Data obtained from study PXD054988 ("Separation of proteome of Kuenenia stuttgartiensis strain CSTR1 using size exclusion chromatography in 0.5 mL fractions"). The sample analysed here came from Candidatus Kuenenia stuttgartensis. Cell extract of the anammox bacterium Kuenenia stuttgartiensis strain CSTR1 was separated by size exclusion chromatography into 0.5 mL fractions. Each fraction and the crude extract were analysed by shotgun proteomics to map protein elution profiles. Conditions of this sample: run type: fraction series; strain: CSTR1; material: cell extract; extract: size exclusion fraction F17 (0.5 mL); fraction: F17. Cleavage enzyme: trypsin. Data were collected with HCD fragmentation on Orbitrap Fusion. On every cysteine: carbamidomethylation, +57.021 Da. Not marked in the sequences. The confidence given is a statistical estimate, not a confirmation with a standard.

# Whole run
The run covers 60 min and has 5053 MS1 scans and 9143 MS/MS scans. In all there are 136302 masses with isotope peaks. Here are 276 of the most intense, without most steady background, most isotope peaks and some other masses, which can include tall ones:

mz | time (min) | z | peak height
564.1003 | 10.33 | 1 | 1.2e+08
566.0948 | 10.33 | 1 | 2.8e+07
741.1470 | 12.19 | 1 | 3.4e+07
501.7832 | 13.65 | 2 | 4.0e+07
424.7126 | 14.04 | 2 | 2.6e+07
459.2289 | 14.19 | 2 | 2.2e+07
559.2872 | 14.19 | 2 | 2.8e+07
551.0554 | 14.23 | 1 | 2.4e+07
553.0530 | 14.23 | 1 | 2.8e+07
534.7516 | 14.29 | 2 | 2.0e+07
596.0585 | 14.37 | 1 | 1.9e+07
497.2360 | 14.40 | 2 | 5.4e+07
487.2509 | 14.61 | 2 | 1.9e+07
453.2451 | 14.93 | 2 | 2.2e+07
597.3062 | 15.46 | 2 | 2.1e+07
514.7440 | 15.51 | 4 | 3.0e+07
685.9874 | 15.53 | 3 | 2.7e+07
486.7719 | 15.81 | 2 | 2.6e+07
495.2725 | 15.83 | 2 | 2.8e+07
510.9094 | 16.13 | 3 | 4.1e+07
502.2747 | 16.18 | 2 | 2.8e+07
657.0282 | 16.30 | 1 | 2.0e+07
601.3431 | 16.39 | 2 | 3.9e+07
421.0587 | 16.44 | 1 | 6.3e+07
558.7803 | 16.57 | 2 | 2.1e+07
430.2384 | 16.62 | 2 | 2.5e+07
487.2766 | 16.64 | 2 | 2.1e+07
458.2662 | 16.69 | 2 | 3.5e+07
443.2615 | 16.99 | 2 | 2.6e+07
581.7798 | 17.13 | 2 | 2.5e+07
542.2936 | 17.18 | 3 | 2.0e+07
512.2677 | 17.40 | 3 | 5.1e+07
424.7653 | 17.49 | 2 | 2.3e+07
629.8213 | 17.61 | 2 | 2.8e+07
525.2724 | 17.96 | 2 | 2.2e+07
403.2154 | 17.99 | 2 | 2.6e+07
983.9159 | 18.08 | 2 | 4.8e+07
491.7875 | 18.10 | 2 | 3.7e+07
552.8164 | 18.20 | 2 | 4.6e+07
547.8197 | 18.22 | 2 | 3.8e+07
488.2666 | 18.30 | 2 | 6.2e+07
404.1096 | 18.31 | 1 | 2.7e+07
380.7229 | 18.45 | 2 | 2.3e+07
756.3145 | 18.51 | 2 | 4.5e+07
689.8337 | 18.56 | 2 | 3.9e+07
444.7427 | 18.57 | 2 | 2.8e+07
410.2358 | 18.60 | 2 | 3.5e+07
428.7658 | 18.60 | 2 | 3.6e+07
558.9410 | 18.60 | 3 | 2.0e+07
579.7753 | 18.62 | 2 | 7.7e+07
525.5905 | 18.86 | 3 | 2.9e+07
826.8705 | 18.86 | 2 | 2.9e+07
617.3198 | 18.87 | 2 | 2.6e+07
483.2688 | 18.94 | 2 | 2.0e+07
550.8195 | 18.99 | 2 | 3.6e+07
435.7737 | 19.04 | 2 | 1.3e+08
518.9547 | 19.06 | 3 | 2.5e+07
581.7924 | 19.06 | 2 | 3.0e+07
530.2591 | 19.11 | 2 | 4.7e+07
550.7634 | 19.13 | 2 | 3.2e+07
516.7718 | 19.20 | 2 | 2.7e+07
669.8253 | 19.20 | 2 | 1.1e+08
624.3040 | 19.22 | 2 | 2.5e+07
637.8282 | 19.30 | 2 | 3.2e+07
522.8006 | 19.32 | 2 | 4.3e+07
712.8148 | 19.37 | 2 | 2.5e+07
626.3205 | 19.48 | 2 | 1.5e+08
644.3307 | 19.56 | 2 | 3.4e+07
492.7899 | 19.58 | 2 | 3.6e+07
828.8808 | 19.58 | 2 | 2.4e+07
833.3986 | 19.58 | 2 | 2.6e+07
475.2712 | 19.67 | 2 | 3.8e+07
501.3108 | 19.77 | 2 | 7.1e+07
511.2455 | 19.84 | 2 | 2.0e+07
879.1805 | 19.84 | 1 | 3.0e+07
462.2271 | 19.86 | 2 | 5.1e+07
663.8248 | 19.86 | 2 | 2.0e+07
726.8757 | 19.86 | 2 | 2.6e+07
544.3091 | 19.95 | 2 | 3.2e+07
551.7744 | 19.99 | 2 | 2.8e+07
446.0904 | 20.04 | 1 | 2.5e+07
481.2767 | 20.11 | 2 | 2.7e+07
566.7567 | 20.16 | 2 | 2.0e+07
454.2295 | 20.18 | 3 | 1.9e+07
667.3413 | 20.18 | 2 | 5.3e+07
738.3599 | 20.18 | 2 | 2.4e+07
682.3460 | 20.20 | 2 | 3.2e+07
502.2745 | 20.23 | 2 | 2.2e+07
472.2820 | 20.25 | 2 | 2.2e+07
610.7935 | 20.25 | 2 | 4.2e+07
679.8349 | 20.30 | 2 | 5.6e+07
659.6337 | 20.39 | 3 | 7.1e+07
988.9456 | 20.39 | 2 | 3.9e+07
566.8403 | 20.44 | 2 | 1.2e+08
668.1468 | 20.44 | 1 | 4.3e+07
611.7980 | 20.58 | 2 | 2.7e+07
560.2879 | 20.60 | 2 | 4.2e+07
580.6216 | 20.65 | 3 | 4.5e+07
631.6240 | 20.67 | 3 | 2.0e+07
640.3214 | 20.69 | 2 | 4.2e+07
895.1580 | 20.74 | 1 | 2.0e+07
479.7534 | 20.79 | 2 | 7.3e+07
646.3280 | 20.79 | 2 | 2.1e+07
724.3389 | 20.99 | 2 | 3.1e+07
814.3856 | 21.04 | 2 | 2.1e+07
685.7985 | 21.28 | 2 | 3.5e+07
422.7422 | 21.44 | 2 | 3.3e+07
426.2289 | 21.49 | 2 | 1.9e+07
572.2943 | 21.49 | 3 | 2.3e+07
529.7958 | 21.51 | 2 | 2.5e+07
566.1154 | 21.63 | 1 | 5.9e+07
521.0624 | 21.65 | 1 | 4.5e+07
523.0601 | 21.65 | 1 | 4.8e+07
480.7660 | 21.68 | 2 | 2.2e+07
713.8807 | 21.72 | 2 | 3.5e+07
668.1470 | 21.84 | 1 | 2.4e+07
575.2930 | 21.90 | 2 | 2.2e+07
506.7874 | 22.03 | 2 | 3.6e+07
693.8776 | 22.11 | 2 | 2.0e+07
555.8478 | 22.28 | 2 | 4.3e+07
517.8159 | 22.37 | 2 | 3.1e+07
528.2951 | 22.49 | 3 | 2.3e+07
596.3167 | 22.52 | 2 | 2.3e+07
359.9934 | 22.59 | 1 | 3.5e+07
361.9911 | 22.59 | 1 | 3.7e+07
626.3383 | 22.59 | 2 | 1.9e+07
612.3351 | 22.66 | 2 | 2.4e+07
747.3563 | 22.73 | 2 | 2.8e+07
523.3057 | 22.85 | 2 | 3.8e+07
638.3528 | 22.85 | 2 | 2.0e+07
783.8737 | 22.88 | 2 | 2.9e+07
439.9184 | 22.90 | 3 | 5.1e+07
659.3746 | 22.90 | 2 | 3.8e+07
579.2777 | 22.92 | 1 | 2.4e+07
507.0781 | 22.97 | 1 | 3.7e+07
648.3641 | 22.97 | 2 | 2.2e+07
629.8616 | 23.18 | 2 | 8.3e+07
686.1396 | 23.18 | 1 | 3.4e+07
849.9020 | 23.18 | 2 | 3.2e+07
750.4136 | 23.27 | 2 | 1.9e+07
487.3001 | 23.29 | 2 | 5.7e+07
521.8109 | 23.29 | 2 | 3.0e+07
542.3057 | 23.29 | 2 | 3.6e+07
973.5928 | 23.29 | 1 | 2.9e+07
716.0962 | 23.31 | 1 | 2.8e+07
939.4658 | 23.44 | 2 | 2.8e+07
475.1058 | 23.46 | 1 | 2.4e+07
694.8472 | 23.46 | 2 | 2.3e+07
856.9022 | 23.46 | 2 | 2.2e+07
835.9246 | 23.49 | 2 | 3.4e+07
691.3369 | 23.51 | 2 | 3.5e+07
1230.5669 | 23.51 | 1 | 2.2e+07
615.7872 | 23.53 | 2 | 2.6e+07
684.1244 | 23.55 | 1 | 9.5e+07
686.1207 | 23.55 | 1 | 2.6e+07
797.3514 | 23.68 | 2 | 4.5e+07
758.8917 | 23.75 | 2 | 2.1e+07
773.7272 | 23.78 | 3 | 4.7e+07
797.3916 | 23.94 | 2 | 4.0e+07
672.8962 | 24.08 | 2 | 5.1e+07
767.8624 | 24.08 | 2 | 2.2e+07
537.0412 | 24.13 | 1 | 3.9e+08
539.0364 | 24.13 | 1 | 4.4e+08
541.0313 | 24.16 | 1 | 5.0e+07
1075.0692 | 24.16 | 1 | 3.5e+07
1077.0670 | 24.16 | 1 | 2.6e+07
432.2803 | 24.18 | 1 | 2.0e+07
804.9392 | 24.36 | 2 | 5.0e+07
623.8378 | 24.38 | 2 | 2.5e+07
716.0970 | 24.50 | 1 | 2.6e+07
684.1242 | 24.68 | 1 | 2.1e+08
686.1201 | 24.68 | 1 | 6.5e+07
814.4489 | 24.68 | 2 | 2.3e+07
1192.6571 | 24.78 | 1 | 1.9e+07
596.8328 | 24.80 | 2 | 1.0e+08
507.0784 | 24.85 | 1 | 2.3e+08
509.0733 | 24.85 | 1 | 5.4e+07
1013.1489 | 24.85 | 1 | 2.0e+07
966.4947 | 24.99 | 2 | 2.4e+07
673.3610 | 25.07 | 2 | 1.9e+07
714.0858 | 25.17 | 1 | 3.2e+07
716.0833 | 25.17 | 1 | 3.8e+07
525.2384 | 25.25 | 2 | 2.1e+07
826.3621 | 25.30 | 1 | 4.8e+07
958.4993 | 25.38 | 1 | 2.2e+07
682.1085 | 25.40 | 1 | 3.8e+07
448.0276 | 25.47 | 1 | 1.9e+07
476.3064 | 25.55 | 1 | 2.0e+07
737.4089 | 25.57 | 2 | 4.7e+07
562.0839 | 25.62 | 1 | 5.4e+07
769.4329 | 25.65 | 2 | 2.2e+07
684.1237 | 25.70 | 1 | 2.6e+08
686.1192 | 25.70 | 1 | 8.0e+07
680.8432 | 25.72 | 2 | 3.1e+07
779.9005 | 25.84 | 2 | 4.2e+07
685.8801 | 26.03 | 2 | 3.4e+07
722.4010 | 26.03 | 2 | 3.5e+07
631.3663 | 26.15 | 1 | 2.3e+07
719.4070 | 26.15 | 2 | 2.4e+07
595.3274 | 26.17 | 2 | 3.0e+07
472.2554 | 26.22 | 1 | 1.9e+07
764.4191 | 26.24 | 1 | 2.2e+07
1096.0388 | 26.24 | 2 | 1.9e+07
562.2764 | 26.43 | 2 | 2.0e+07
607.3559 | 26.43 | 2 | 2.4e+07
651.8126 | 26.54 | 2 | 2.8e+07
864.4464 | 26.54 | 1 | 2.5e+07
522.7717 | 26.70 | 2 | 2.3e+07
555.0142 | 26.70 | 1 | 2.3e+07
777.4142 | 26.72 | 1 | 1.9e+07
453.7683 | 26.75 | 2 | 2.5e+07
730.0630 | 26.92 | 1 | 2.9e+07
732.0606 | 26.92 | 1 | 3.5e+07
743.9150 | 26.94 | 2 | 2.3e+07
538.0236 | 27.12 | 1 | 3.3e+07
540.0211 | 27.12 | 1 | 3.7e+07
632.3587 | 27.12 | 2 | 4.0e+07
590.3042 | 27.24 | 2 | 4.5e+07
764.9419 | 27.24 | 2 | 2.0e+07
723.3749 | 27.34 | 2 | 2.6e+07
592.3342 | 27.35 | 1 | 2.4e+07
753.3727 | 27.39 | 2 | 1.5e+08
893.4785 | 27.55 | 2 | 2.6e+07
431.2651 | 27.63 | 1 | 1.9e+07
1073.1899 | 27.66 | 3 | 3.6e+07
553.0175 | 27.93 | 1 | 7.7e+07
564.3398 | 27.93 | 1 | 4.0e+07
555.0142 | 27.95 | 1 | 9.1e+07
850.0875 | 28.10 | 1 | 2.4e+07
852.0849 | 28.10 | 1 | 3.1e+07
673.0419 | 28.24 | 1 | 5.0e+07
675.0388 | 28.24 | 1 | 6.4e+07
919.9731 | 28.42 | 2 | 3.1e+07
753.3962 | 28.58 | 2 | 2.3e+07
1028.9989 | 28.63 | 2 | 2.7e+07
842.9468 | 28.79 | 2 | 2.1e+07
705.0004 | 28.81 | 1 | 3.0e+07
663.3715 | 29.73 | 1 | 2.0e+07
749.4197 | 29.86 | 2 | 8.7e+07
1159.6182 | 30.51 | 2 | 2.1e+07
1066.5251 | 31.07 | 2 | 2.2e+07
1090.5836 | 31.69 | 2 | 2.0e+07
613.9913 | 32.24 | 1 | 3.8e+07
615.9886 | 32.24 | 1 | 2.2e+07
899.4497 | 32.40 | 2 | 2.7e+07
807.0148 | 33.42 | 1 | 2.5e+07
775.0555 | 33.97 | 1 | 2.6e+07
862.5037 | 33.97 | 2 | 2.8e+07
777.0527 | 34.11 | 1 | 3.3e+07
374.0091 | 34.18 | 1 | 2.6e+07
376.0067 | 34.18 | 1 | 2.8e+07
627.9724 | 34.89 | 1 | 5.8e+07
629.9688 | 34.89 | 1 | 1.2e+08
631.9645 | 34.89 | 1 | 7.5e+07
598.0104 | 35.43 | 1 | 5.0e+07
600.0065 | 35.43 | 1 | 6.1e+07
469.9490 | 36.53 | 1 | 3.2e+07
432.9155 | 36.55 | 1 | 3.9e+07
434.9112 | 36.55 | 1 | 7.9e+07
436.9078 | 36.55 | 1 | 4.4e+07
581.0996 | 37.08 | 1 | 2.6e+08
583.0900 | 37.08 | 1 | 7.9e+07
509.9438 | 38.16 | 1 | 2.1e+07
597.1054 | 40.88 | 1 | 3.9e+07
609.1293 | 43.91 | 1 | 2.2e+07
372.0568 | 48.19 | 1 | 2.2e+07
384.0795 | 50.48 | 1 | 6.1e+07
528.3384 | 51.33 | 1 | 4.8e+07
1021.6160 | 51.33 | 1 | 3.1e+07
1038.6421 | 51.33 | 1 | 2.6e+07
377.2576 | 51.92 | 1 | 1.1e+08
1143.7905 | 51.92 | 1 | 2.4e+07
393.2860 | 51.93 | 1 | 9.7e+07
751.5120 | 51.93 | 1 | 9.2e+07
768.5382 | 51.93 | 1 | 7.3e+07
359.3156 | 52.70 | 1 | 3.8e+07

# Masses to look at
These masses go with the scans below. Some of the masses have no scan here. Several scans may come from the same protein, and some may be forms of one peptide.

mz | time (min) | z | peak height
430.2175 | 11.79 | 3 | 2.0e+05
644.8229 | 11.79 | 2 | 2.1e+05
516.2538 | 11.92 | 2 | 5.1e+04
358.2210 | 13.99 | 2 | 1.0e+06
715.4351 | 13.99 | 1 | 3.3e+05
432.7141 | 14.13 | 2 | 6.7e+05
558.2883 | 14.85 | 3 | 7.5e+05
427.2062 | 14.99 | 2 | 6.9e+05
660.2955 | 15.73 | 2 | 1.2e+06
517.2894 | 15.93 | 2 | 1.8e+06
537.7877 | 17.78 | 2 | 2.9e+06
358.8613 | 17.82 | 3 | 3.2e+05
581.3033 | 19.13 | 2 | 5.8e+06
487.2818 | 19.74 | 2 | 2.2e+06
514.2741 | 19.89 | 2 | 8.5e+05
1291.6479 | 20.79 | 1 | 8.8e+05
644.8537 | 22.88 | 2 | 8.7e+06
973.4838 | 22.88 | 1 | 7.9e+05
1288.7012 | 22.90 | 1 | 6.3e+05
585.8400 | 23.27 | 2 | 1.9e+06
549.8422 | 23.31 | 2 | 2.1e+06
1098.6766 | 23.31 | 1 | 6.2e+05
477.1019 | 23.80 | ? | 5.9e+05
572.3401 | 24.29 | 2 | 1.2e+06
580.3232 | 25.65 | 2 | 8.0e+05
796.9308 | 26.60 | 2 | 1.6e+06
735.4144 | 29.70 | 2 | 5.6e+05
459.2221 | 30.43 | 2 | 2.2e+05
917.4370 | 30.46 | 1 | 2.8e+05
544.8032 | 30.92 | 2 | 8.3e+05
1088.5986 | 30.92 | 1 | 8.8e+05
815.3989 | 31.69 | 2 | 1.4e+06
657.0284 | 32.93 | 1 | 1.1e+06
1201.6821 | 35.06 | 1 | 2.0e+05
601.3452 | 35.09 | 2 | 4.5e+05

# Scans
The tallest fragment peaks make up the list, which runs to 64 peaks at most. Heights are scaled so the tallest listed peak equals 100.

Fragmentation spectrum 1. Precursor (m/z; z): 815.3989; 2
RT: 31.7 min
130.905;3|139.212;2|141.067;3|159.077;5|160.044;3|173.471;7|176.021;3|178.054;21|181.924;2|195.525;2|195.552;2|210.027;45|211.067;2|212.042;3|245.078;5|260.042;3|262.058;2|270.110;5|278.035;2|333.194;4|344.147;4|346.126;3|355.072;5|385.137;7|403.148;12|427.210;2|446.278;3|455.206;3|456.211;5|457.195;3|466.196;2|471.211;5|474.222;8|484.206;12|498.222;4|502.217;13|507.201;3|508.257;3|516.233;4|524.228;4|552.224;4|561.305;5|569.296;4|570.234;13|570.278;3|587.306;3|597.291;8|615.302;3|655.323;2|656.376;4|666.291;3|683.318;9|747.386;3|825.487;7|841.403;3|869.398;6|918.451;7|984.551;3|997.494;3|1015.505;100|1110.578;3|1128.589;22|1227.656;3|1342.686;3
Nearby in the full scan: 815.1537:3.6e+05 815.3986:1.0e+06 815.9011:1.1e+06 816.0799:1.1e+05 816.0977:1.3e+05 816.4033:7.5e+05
Rank 1: GTEDVLPGNWDLWK, probability 99%
Identified fragments: b2-H2O at 141.067; b2 at 159.077; int ED at 245.078; b3-H2O at 270.110; y2 at 333.194; int EDV at 344.147; int TED at 346.126; b4-H2O at 385.137; b4 at 403.148; y3 at 446.278; int PGNW at 455.206; a5 at 474.222; b5-H2O at 484.206; b5 at 502.217; y8²⁺ at 508.257; y4 at 561.305; int PGNWD at 570.234; a6 at 587.306; b6-H2O at 597.291; b6 at 615.302; int PGNWDL at 683.318; y5 at 747.386; y7 at 918.451; y8-H2O at 997.494; y8 at 1015.505; y9-H2O at 1110.578; y9 at 1128.589; y10 at 1227.656; y11 at 1342.686

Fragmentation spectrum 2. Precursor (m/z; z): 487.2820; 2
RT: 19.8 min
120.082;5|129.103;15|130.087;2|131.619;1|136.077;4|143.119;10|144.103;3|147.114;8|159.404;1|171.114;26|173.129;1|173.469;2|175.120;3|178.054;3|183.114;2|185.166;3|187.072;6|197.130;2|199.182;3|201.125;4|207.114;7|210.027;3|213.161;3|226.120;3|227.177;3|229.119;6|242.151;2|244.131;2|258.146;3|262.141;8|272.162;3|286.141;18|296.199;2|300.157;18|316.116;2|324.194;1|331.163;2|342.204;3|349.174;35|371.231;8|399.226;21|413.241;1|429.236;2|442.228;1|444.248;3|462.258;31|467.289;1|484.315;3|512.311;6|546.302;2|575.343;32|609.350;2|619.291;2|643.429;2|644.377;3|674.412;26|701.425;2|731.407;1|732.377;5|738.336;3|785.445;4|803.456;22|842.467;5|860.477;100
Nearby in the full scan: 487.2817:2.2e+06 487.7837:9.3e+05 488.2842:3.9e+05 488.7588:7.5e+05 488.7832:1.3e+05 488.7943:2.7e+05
Rank 1: IGEVIISDK, probability 99%
Identified fragments: y1-H2O at 129.103; y1-NH3 at 130.087; a2 at 143.119; y1 at 147.114; b2 at 171.114; int IS-CO at 173.129; int IS-H2O at 183.114; int VI-CO at 185.166; int GE at 187.072; int II-CO at 199.182; int IS at 201.125; int VI at 213.161; int II at 227.177; int EV at 229.119; y2-H2O at 244.131; y2 at 262.141; a3 at 272.162; int GEV at 286.141; b3 at 300.157; int EVI-H2O at 324.194; y3-H2O at 331.163; int EVI at 342.204; y3 at 349.174; a4 at 371.231; b4 at 399.226; int IISD at 429.236; y4-H2O at 444.248; y4 at 462.258; a5 at 484.315; b5 at 512.311; y5 at 575.343; y6 at 674.412; y7-H2O at 785.445; y7 at 803.456; y8-H2O at 842.467; y8 at 860.477

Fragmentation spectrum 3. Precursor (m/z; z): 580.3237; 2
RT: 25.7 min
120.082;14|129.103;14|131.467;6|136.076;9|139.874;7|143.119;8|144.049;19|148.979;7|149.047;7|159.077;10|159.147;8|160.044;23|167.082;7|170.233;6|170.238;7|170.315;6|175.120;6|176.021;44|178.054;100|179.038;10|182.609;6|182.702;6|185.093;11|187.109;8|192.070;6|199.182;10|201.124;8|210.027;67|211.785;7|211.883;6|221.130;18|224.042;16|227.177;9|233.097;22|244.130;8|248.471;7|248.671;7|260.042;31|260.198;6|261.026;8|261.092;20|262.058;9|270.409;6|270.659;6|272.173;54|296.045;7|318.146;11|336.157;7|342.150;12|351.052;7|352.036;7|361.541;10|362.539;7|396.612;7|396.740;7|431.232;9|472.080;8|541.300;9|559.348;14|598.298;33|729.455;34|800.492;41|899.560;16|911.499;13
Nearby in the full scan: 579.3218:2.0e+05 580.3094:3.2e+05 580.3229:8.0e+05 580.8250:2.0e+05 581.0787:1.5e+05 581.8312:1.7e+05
Rank 1: EMVAGIAEVIK, probability 99%
Identified fragments: y1-H2O at 129.103; a2 at 233.097; y2 at 260.198; b2 at 261.092; b3-H2O at 342.150; y5 at 559.348; y7 at 729.455; y8 at 800.492; y9 at 899.560

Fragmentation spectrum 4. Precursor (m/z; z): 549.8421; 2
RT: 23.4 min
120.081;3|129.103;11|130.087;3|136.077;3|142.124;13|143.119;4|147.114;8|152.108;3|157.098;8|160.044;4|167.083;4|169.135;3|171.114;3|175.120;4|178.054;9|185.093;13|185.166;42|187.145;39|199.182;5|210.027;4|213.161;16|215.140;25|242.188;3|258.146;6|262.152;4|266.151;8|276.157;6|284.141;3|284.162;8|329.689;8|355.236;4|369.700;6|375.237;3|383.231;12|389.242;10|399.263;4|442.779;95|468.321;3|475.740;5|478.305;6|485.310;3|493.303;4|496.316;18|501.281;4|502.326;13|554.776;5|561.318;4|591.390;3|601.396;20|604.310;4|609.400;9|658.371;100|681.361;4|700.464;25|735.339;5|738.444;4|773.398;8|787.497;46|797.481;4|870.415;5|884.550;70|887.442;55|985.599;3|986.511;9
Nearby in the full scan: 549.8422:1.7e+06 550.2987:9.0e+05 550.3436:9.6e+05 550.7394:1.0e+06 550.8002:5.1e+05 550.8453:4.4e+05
Rank 1: ITPSVVLIEK, probability 99%
Identified fragments: y1-H2O at 129.103; y1-NH3 at 130.087; y1 at 147.114; int PS-CO at 157.098; int PS-H2O at 167.083; int PS at 185.093; a2 at 187.145; b2 at 215.140; y2-H2O at 258.146; int PSV-H2O at 266.151; y2 at 276.157; int PSV at 284.162; int PSVV at 383.231; y3 at 389.242; int SVVL at 399.263; y8²⁺ at 442.779; y9²⁺ at 493.303; int PSVVL at 496.316; y4 at 502.326; y5 at 601.396; int PSVVLI at 609.400; y6 at 700.464; y7 at 787.497; y8 at 884.550; y9 at 985.599
Another precursor seems to contribute: LVNDPWLSR, 2+, precursor 550.30. Ions: y1 at 175.120; b2 at 213.161; y2 at 262.152; y3 at 375.237; y4 at 561.318; y5 at 658.371; y6 at 773.398; y7 at 887.442; y8 at 986.511

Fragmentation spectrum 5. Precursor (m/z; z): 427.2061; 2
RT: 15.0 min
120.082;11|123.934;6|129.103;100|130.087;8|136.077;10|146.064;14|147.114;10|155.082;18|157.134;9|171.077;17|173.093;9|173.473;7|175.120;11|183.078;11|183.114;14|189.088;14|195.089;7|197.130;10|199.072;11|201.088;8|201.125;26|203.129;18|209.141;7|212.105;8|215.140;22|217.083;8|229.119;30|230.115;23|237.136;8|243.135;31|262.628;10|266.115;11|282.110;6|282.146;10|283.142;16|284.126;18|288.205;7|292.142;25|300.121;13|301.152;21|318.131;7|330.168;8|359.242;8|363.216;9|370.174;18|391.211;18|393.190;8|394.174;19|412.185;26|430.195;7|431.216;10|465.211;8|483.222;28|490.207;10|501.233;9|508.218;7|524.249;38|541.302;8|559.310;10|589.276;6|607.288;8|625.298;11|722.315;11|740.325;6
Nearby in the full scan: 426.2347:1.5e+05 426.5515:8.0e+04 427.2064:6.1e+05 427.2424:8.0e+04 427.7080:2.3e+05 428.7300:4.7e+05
Rank 1: no reliable match

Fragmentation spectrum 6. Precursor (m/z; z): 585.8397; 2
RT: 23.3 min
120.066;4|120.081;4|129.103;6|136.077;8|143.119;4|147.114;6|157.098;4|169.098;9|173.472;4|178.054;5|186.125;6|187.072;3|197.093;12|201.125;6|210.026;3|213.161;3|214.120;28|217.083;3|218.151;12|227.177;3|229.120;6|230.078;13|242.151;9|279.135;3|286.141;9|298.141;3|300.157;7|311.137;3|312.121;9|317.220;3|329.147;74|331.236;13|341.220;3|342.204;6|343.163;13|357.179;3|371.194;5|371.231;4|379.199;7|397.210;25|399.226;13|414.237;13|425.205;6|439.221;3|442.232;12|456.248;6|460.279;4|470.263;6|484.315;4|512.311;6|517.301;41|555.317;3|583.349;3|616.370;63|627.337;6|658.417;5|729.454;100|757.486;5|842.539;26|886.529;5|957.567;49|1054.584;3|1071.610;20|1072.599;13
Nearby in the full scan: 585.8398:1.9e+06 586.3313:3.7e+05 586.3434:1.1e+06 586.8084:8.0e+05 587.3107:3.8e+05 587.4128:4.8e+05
Rank 1: VNDIIVGEIAK, probability 99%
Identified fragments: y1-H2O at 129.103; y1 at 147.114; int VG at 157.098; a2 at 186.125; int GE at 187.072; b2-NH3 at 197.093; y2-NH3 at 201.125; int IV at 213.161; b2 at 214.120; y2 at 218.151; int II at 227.177; int DI at 229.120; int ND at 230.078; int VGE at 286.141; int GEI at 300.157; b3-H2O at 311.137; b3-NH3 at 312.121; b3 at 329.147; y3 at 331.236; int DII at 342.204; int NDI at 343.163; int GEIA at 371.194; int IVGE at 399.226; a4 at 414.237; b4-NH3 at 425.205; b4 at 442.232; int NDII at 456.248; y4 at 460.279; y5 at 517.301; b5 at 555.317; y6 at 616.370; y7 at 729.454; y8 at 842.539; y9 at 957.567; y10-NH3 at 1054.584; y10 at 1071.610

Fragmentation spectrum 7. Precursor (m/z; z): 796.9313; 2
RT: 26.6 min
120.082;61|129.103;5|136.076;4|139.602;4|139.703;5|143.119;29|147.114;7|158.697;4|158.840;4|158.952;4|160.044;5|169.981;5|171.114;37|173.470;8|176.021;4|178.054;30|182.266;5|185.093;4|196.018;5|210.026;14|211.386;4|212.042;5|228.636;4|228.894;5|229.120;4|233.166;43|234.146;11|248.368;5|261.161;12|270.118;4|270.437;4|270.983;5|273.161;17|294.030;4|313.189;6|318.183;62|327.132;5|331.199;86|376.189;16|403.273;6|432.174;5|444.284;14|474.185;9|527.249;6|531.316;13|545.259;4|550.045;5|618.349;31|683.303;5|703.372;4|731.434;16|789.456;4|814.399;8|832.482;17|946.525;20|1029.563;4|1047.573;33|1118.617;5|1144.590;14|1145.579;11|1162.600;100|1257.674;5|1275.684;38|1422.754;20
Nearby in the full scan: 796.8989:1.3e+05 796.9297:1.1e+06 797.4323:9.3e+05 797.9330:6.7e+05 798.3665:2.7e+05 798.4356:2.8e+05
Rank 1: AVFIDTNTLSSLPSK, probability 99%
Identified fragments: immonium F at 120.082; y1-H2O at 129.103; a2 at 143.119; y1 at 147.114; b2 at 171.114; int PS at 185.093; int ID at 229.120; int FI-CO at 233.166; y2 at 234.146; int FI at 261.161; y3-H2O at 313.189; b3 at 318.183; y3 at 331.199; int FID at 376.189; int DTNT at 432.174; y4 at 444.284; y5 at 531.316; y6 at 618.349; y13-NH3²⁺ at 703.372; y7 at 731.434; y8 at 832.482; y9 at 946.525; y10-H2O at 1029.563; y10 at 1047.573; y11-H2O at 1144.590; y11-NH3 at 1145.579; y11 at 1162.600; y12-H2O at 1257.674; y12 at 1275.684; y13 at 1422.754

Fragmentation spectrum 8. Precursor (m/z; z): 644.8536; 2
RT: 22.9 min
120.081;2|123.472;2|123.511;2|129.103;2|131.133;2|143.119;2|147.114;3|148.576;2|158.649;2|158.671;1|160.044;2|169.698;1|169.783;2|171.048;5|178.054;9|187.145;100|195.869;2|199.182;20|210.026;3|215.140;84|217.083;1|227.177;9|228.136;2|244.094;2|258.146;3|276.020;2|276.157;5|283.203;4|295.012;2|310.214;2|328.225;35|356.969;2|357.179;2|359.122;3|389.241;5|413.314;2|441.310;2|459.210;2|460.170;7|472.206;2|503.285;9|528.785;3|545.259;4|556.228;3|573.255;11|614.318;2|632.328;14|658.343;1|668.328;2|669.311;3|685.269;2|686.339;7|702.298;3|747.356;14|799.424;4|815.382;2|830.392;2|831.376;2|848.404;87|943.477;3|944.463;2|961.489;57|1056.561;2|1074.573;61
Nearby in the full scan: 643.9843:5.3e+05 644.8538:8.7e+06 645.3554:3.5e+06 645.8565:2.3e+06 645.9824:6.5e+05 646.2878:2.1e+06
Rank 1: TLLITDENIEK, probability 99%
Identified fragments: y1-H2O at 129.103; y1 at 147.114; a2 at 187.145; int LL-CO at 199.182; b2 at 215.140; int TD at 217.083; int LL at 227.177; int NI at 228.136; int EN at 244.094; y2-H2O at 258.146; y2 at 276.157; b3-H2O at 310.214; b3 at 328.225; int ENI at 357.179; int DEN at 359.122; y3 at 389.241; a4 at 413.314; b4 at 441.310; int ITDE at 459.210; int TDEN at 460.170; int DENI at 472.206; y4 at 503.285; y9-H2O²⁺ at 528.785; y5-H2O at 614.318; y5 at 632.328; y6 at 747.356; y7-H2O at 830.392; y7-NH3 at 831.376; y7 at 848.404; y8-H2O at 943.477; y8-NH3 at 944.463; y8 at 961.489; y9-H2O at 1056.561; y9 at 1074.573

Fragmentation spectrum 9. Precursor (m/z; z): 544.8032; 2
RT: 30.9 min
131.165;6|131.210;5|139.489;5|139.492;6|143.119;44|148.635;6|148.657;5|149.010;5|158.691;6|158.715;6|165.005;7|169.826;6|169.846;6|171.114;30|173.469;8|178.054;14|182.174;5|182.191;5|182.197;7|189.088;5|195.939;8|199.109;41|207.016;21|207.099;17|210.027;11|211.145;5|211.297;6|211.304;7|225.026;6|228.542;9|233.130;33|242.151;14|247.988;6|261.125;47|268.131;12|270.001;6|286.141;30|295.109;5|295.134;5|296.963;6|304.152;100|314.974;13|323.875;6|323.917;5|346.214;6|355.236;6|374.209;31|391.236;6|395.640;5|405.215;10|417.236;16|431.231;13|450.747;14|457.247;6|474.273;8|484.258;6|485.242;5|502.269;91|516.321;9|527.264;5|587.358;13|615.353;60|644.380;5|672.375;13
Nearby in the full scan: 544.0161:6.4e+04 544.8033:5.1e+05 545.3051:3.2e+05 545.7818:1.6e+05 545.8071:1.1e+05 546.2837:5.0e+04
Rank 1: GIPYIQIPTS, probability 99%
Identified fragments: a2 at 143.119; b2 at 171.114; y2-H2O at 189.088; y2 at 207.099; y3-H2O at 286.141; y3 at 304.152; int IQI at 355.236; int IPY at 374.209; int YIQ at 405.215; y4 at 417.236; b4 at 431.231; int PYIQ at 502.269; int PYIQI at 615.353; a6 at 644.380; b6 at 672.375

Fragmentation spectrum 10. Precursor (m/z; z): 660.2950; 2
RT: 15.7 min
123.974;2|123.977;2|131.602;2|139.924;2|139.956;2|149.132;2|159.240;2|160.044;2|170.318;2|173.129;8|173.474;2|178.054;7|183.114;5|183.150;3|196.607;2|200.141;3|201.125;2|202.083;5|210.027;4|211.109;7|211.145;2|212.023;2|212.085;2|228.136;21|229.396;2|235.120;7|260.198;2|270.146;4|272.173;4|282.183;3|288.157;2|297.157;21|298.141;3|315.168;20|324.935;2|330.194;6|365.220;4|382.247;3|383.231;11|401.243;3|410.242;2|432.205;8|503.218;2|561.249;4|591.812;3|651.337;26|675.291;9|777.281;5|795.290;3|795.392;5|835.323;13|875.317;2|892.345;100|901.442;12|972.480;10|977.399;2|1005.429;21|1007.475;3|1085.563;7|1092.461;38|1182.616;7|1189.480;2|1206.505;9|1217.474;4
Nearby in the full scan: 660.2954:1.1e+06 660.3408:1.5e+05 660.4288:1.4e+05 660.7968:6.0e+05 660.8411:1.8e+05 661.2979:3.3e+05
Rank 1: INSIGCNECRP, probability 99%
Identified fragments: int SI-CO at 173.129; int SI-H2O at 183.114; a2 at 200.141; int SI at 201.125; int NS at 202.083; b2-NH3 at 211.109; b2 at 228.136; y2 at 272.173; b3-H2O at 297.157; b3-NH3 at 298.141; b3 at 315.168; b4-H2O at 410.242; y3 at 432.205; y8²⁺ at 503.218; y4 at 561.249; y5 at 675.291; y6 at 835.323; y7-NH3 at 875.317; y7 at 892.345; y8 at 1005.429; y9 at 1092.461; y10-NH3 at 1189.480; y10 at 1206.505

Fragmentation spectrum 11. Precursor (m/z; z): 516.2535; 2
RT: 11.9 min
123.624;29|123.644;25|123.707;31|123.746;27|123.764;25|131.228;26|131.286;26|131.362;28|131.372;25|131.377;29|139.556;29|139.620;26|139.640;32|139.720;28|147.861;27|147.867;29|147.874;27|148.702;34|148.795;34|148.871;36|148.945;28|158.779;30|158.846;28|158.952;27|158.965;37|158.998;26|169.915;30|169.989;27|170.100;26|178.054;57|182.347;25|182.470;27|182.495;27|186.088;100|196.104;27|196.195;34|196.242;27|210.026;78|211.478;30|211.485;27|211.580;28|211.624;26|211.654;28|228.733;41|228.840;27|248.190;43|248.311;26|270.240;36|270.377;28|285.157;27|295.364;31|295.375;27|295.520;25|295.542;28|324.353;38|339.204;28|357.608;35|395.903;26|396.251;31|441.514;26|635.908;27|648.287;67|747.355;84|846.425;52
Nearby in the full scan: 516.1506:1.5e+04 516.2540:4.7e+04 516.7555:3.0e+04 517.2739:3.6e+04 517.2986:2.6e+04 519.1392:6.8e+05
Rank 1: ANVVEQDEK, probability 90%
Identified fragments: b2 at 186.088; b3 at 285.157; y5 at 648.287; y6 at 747.355; y7 at 846.425

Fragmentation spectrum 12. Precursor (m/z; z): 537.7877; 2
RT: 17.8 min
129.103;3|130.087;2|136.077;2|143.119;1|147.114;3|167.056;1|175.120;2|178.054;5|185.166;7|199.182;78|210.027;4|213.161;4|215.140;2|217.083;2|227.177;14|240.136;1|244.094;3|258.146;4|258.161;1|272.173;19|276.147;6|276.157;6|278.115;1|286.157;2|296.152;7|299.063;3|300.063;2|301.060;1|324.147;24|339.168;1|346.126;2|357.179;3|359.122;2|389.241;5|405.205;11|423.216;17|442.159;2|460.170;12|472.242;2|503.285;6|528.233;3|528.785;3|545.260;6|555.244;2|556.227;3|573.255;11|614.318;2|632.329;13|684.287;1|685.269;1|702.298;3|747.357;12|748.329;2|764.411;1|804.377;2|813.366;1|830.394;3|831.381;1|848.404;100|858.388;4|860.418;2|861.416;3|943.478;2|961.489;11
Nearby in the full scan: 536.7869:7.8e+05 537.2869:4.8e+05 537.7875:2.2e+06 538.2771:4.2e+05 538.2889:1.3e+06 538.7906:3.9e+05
Against scan 8, this peptide measures about 214.13 Da lighter. Shared peaks include scan 8's y1, y2, y3, y4, y5, y6, y7 and y8. Shifted by that mass: scan 8's b4 to 227.177 (b2 here).
Rank 1: LITDENIEK, probability 99%
Identified fragments: y1-H2O at 129.103; y1-NH3 at 130.087; y1 at 147.114; a2 at 199.182; int IT at 215.140; int TD at 217.083; b2 at 227.177; int EN at 244.094; y2-H2O at 258.146; y2 at 276.157; int ENI-H2O at 339.168; int TDE at 346.126; int ENI at 357.179; int DEN at 359.122; y3 at 389.241; int TDEN at 460.170; y8-H2O²⁺ at 472.242; y4 at 503.285; precursor-H2O²⁺ at 528.785; y5-H2O at 614.318; y5 at 632.329; y6 at 747.357; y7-H2O at 830.394; y7-NH3 at 831.381; y7 at 848.404; y8-H2O at 943.478; y8 at 961.489

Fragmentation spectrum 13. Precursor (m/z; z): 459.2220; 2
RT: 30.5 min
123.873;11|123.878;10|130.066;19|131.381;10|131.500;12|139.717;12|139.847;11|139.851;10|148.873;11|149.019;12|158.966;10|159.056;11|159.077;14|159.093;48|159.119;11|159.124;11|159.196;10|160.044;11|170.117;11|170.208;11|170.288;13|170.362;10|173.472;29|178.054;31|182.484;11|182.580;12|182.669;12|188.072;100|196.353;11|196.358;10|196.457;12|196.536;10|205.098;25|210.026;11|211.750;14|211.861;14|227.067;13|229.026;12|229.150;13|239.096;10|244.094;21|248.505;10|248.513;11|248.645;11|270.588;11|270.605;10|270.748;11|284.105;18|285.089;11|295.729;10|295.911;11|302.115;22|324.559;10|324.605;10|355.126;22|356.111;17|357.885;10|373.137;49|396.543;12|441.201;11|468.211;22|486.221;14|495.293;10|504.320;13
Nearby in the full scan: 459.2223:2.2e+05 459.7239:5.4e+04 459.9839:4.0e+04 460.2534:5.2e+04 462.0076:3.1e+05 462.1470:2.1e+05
Rank 1: QDEILNW, probability 85% or other, probability 15%
Identified fragments: immonium W at 159.093; y1 at 205.098; b2-NH3 at 227.067; b2 at 244.094; y2-NH3 at 302.115; b3-H2O at 355.126; b3-NH3 at 356.111; b3 at 373.137; b4-H2O at 468.211; b4 at 486.221

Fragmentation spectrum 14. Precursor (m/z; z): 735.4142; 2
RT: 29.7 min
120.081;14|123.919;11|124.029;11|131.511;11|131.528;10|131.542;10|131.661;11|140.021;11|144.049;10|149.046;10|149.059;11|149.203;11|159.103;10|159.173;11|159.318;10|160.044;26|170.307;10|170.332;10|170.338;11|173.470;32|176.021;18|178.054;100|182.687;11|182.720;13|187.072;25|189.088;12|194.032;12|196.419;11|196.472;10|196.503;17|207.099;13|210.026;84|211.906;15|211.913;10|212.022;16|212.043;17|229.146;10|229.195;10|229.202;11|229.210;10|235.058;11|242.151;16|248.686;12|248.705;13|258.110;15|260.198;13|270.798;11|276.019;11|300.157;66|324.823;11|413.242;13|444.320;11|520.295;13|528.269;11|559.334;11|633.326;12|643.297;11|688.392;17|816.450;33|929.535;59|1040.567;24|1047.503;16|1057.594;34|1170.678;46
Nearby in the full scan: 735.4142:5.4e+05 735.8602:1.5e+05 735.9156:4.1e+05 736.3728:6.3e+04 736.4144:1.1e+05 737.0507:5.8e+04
Rank 1: DAILQLQDEALLK, probability 99%
Identified fragments: b2 at 187.072; y2 at 260.198; b3 at 300.157; b4 at 413.242; y4 at 444.320; y9-H2O²⁺ at 520.295; y6 at 688.392; y7 at 816.450; y8 at 929.535; y9-NH3 at 1040.567; y9 at 1057.594; y10 at 1170.678

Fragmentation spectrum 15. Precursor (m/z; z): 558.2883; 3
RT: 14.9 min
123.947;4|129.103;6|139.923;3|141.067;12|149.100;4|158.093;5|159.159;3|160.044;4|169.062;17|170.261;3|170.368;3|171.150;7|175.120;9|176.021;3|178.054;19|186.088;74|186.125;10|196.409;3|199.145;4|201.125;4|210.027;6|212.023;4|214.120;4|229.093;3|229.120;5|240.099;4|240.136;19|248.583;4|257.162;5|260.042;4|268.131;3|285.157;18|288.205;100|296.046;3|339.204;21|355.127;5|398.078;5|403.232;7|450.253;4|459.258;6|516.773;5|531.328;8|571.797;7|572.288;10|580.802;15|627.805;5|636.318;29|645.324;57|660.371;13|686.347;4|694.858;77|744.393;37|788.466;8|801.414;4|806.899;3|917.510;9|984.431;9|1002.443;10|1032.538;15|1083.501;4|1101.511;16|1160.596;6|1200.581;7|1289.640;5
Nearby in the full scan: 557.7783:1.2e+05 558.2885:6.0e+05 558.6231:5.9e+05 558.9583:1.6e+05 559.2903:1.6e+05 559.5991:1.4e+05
Relative to scan 11, this peptide measures about 641.35 Da heavier. Shared peaks include scan 11's b2 and b3. Moved by the same mass: scan 11's y5 to 1289.640 (y10 here).
Rank 1: ANVVEQDEKEKDLR, probability 99%
Identified fragments: a2 at 158.093; b2-NH3 at 169.062; int VV-CO at 171.150; y1 at 175.120; b2 at 186.088; int NV-CO at 186.125; int VV at 199.145; int VE-CO at 201.125; int NV at 214.120; int VE at 229.120; a3 at 257.162; b3-NH3 at 268.131; b3 at 285.157; y2 at 288.205; y3 at 403.232; y7-H2O²⁺ at 450.253; y7²⁺ at 459.258; y8²⁺ at 516.773; y4 at 531.328; y9-H2O²⁺ at 571.797; y9-NH3²⁺ at 572.288; y9²⁺ at 580.802; y10-H2O²⁺ at 636.318; y10²⁺ at 645.324; y5 at 660.371; y11-NH3²⁺ at 686.347; y11²⁺ at 694.858; y12²⁺ at 744.393; y6 at 788.466; y13²⁺ at 801.414; y7 at 917.510; y8 at 1032.538; y9 at 1160.596; y10 at 1289.640

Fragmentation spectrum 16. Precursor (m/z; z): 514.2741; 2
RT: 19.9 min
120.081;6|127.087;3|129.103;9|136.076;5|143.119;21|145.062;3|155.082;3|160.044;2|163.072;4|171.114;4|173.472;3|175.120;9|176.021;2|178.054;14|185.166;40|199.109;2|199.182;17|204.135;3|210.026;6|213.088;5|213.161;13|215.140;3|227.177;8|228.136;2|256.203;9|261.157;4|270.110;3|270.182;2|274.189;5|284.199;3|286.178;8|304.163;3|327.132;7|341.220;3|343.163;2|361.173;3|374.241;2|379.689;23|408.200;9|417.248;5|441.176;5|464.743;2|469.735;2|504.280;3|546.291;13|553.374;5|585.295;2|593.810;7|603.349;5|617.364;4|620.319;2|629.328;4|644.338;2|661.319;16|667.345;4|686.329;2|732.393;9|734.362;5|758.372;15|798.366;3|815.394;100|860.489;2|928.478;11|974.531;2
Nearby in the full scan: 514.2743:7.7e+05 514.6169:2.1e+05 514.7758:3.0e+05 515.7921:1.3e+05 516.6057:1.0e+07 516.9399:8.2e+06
Rank 1: VLGPDELER, probability 99%
Identified fragments: int GP-CO at 127.087; int LG-CO at 143.119; int GP at 155.082; int LG at 171.114; y1 at 175.120; a2 at 185.166; int PD at 213.088; b2 at 213.161; int GPD at 270.110; b3 at 270.182; y2 at 304.163; y6²⁺ at 379.689; y7²⁺ at 408.200; y3 at 417.248; y8²⁺ at 464.743; y4 at 546.291; y5 at 661.319; y6 at 758.372; y7-NH3 at 798.366; y7 at 815.394; y8 at 928.478

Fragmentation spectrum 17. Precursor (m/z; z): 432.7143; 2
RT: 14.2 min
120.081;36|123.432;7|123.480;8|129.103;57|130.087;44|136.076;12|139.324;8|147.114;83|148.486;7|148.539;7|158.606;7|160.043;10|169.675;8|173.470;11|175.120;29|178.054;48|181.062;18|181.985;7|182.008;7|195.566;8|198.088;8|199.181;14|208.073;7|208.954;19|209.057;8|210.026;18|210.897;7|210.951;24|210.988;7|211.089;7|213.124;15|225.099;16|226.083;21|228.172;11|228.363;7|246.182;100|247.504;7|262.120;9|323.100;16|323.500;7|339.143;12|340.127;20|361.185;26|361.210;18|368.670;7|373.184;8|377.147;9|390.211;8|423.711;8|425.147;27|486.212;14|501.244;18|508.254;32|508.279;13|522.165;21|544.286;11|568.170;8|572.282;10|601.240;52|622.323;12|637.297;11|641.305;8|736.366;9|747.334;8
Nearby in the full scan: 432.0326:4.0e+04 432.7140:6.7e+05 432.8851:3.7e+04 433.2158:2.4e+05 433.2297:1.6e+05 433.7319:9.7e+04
Rank 1: QNNFDVK, probability 98%
Identified fragments: immonium F at 120.081; y1-H2O at 129.103; y1-NH3 at 130.087; y1 at 147.114; b2-H2O at 225.099; b2-NH3 at 226.083; y2-H2O at 228.172; y2 at 246.182; int NF at 262.120; b3-H2O at 339.143; b3-NH3 at 340.127; y3 at 361.210; int NFD at 377.147; precursor-H2O²⁺ at 423.711; b4-H2O at 486.212; y4 at 508.279; b5-H2O at 601.240; y5 at 622.323; y6 at 736.366

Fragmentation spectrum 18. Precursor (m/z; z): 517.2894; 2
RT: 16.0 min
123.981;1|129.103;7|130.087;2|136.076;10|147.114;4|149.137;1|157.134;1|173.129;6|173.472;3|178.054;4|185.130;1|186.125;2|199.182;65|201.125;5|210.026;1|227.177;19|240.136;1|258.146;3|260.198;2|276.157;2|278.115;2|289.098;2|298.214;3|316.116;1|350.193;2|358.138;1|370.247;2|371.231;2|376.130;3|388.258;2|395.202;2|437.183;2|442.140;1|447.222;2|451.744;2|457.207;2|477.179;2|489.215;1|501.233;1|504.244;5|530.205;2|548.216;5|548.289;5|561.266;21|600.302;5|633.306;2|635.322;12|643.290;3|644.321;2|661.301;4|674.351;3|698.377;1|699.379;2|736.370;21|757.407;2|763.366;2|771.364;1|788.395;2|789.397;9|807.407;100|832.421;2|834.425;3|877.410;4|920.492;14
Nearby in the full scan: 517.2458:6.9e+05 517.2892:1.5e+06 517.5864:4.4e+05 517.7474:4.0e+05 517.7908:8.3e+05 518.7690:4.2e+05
Rank 1: IIATSCQIK, probability 99%
Identified fragments: y1-H2O at 129.103; y1-NH3 at 130.087; y1 at 147.114; int IA-CO at 157.134; int IA at 185.130; a2 at 199.182; b2 at 227.177; y2 at 260.198; int CQ at 289.098; b3 at 298.214; y3-H2O at 370.247; y3-NH3 at 371.231; int SCQ at 376.130; y3 at 388.258; y7-H2O²⁺ at 395.202; y8-H2O²⁺ at 451.744; int TSCQ at 477.179; int SCQI at 489.215; y4 at 548.289; y5 at 635.322; y6 at 736.370; y7-H2O at 789.397; y7 at 807.407; y8 at 920.492
Another precursor seems to contribute: GKEGEVYNIGGGNEK, 3+, precursor 517.59. Ions: b2 at 186.125; y2 at 276.157; y4 at 447.222; b5 at 501.233; y5 at 504.244; y6 at 561.266; b6 at 600.302; y7 at 674.351; b7 at 763.366; y8 at 788.395; b8 at 877.410

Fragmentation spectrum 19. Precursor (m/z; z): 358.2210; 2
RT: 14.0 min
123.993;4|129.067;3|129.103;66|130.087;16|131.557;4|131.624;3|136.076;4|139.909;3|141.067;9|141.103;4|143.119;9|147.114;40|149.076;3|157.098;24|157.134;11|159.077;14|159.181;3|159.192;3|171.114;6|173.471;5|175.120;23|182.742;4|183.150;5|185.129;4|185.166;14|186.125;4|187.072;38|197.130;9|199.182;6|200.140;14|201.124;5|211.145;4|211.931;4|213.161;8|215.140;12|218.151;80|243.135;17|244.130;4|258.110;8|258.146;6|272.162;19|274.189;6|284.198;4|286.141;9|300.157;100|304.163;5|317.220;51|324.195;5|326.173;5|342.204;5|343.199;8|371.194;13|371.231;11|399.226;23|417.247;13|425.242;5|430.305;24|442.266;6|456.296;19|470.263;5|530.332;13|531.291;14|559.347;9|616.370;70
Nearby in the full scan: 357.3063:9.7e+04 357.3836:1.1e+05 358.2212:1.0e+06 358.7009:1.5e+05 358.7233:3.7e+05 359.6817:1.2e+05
Rank 1: VGEIVAK, probability 99%
Identified fragments: a2 at 129.103; y1-NH3 at 130.087; int VA-CO at 143.119; y1 at 147.114; b2 at 157.098; int GE-CO at 159.077; int VA at 171.114; int IV-CO at 185.166; int GE at 187.072; y2-H2O at 200.140; y2-NH3 at 201.124; int IV at 213.161; int EI-CO at 215.140; y2 at 218.151; int EI at 243.135; a3 at 258.146; int IVA at 284.198; b3 at 286.141; int GEI at 300.157; y3 at 317.220; int EIV-H2O at 324.195; int EIV at 342.204; a4 at 371.231; b4 at 399.226; y4 at 430.305; y5 at 559.347; y6 at 616.370

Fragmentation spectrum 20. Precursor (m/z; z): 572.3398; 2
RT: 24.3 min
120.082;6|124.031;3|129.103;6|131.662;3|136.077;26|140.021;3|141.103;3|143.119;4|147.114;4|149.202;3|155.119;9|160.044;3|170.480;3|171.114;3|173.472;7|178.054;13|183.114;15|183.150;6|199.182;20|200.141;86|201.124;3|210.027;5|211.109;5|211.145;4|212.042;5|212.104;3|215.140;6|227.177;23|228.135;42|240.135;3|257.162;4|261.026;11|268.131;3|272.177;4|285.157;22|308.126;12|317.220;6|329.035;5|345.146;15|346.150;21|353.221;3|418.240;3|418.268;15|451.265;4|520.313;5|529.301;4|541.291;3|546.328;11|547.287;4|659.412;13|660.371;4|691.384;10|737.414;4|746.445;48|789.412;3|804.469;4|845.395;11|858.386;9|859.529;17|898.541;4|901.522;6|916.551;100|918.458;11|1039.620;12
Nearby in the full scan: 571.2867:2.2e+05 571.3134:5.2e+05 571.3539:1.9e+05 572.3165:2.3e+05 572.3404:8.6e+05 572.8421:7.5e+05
Rank 1: NLGLSIQTGLK, probability 99%
Identified fragments: y1-H2O at 129.103; int LG-CO at 143.119; y1 at 147.114; int LG at 171.114; int LS-H2O at 183.114; a2 at 200.141; int LS at 201.124; b2-NH3 at 211.109; b2 at 228.135; a3 at 257.162; b3-NH3 at 268.131; b3 at 285.157; y3 at 317.220; y4 at 418.268; y5-NH3 at 529.301; y5 at 546.328; y6 at 659.412; y7 at 746.445; y8 at 859.529; y9-H2O at 898.541; y9 at 916.551

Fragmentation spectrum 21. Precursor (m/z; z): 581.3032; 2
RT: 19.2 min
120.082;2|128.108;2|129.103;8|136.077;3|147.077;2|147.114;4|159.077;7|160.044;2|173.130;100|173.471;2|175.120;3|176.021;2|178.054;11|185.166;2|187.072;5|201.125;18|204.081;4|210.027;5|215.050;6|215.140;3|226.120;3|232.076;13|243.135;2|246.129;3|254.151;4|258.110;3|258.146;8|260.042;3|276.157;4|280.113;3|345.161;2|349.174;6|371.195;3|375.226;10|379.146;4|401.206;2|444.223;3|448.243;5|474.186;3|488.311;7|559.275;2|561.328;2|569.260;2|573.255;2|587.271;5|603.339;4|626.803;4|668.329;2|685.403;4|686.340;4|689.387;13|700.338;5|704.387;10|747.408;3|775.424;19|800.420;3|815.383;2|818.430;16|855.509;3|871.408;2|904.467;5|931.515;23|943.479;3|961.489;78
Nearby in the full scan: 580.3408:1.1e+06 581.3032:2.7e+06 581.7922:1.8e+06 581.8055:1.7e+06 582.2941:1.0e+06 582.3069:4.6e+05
Rank 1: SIGEATDIVEK, probability 99%
Identified fragments: y1-H2O at 129.103; y1 at 147.114; int GE-CO at 159.077; a2 at 173.130; int GE at 187.072; b2 at 201.125; int GEA at 258.110; b3 at 258.146; y2 at 276.157; int IGEA at 371.195; y3 at 375.226; int ATDI at 401.206; y8-NH3²⁺ at 444.223; y4 at 488.311; b6 at 559.275; y5 at 603.339; y6 at 704.387; y7 at 775.424; y8 at 904.467; y9-H2O at 943.479; y9 at 961.489
Another precursor seems to contribute: ACLEGAIVSDK, 2+, precursor 581.79. Ions: b2 at 232.076; b3 at 345.161; y3 at 349.174; y4 at 448.243; y5 at 561.328; y7 at 689.387; y8 at 818.430; y9 at 931.515

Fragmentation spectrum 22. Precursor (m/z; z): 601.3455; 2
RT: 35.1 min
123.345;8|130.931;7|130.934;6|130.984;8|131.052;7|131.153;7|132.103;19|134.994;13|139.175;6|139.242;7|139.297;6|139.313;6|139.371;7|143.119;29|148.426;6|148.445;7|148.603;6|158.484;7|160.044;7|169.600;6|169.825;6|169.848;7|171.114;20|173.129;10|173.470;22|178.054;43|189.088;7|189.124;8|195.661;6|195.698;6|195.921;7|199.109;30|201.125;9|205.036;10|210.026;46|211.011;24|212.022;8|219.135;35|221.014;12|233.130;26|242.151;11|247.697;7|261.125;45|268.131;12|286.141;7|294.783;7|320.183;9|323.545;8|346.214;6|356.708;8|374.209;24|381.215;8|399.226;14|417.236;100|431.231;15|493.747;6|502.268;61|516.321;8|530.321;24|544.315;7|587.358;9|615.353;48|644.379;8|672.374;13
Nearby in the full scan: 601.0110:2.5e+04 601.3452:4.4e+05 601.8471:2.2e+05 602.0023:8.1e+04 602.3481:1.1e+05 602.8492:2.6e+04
Against scan 9, the neutral mass is about 113.08 Da heavier. The peaks in common include scan 9's b2, b4 and b6. Shifted by that mass: scan 9's y2 to 320.183 (y3 here), y3 to 417.236 (y4 here), y4 to 530.321 (y5 here).
Rank 1: GIPYIQIPTSL, probability 99%
Identified fragments: y1 at 132.103; a2 at 143.119; b2 at 171.114; y2-H2O at 201.125; y2 at 219.135; int PTS-H2O at 268.131; int PTS at 286.141; y3 at 320.183; int IPY at 374.209; y4-H2O at 399.226; y4 at 417.236; b4 at 431.231; int PYIQ at 502.268; a5 at 516.321; y5 at 530.321; b5 at 544.315; int PYIQI at 615.353; a6 at 644.379; b6 at 672.374

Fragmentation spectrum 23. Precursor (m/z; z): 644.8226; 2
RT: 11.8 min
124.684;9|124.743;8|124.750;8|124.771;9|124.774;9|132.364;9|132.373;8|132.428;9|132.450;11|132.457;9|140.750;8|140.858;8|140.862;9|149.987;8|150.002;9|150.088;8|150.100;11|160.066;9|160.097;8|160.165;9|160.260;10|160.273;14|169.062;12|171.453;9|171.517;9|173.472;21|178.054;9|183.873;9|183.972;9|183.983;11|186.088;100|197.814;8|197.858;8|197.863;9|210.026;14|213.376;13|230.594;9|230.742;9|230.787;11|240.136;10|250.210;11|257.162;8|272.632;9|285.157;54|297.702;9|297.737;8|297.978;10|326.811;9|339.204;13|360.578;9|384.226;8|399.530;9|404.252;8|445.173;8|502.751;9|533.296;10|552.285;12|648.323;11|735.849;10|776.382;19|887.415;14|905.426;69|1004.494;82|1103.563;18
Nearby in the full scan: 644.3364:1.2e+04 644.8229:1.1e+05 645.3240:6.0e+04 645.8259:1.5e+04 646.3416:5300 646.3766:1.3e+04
Compared with scan 11, the neutral mass is about 257.14 Da heavier. The peaks in common include that scan's b2 and b3. Shifted by that mass: scan 11's y5 to 905.426 (y7 here), y6 to 1004.494 (y8 here), y7 to 1103.563 (y9 here).
Rank 1: ANVVEQDEKEK, probability 99%
Identified fragments: b2-NH3 at 169.062; b2 at 186.088; a3 at 257.162; b3 at 285.157; b4 at 384.226; y3 at 404.252; y8²⁺ at 502.751; y4 at 533.296; y9²⁺ at 552.285; y5 at 648.323; y6 at 776.382; y7-H2O at 887.415; y7 at 905.426; y8 at 1004.494; y9 at 1103.563

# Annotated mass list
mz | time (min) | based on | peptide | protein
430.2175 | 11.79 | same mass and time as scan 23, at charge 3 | ANVVEQDEKEK | aroB
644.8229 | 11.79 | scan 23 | ANVVEQDEKEK | aroB
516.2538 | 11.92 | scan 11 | ANVVEQDEK | aroB
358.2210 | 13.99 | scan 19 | VGEIVAK | aroB
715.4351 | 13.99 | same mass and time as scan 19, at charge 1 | VGEIVAK | aroB
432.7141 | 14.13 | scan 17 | QNNFDVK | aroB
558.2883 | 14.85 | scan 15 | ANVVEQDEKEKDLR | aroB
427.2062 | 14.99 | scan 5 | not assigned | -
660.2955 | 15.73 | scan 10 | INSIGCNECRP | hisS
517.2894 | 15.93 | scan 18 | IIATSCQIK | aroB
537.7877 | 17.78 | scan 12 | LITDENIEK | aroB
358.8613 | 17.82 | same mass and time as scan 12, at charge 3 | LITDENIEK | aroB
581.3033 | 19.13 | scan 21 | SIGEATDIVEK | hisS
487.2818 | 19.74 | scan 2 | IGEVIISDK | aroB
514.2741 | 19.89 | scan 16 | VLGPDELER | hisS
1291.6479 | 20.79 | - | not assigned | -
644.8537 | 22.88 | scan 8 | TLLITDENIEK | aroB
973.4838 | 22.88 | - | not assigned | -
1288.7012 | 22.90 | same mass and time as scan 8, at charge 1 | TLLITDENIEK | aroB
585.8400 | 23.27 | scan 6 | VNDIIVGEIAK | Strongly similar to molecular chaperone DnaK (A0A2C9CEZ6)
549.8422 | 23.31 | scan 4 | ITPSVVLIEK | Strongly similar to molecular chaperone DnaK (A0A2C9CEZ6)
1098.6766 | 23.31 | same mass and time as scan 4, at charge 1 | ITPSVVLIEK | Strongly similar to molecular chaperone DnaK (A0A2C9CEZ6)
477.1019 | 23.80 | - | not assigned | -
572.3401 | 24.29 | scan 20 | NLGLSIQTGLK | aroB
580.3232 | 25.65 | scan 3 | EMVAGIAEVIK | aroB
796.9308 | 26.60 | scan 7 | AVFIDTNTLSSLPSK | aroB
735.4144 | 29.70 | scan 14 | DAILQLQDEALLK | aroB
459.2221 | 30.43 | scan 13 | QDEILNW | hisS
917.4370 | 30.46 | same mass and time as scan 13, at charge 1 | QDEILNW | hisS
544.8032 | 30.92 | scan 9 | GIPYIQIPTS | aroB
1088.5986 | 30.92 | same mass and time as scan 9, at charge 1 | GIPYIQIPTS | aroB
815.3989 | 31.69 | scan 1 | GTEDVLPGNWDLWK | hisS
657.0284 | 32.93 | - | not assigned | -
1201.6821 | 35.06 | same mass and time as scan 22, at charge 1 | GIPYIQIPTSL | aroB
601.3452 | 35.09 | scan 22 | GIPYIQIPTSL | aroB

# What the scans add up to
- Scans 1, 10, 13, 16 and 21: 5 peptides of Histidine--tRNA ligase (hisS, Q1PXT4, Kuenenia stuttgartiensis). These scans cover residues 18-31, 63-73, 173-183, 399-407 and 425-431 of its 436 residues.
- Scans 2, 3, 7, 8, 9, 11, 12, 14, 15, 17, 18, 19, 20, 22 and 23: 15 peptides of 3-dehydroquinate synthase (aroB, Q1PVR9, Kuenenia stuttgartiensis). These scans cover residues 25-31, 38-48, 60-66, 122-132, 163-188, 206-241, 300-310 and 337-345 of its 362 residues.
- Scans 4 and 6: 2 peptides of Strongly similar to molecular chaperone DnaK (dnaK_2, A0A2C9CEZ6, Kuenenia stuttgartiensis). These scans cover residues 41-61 of its 533 residues.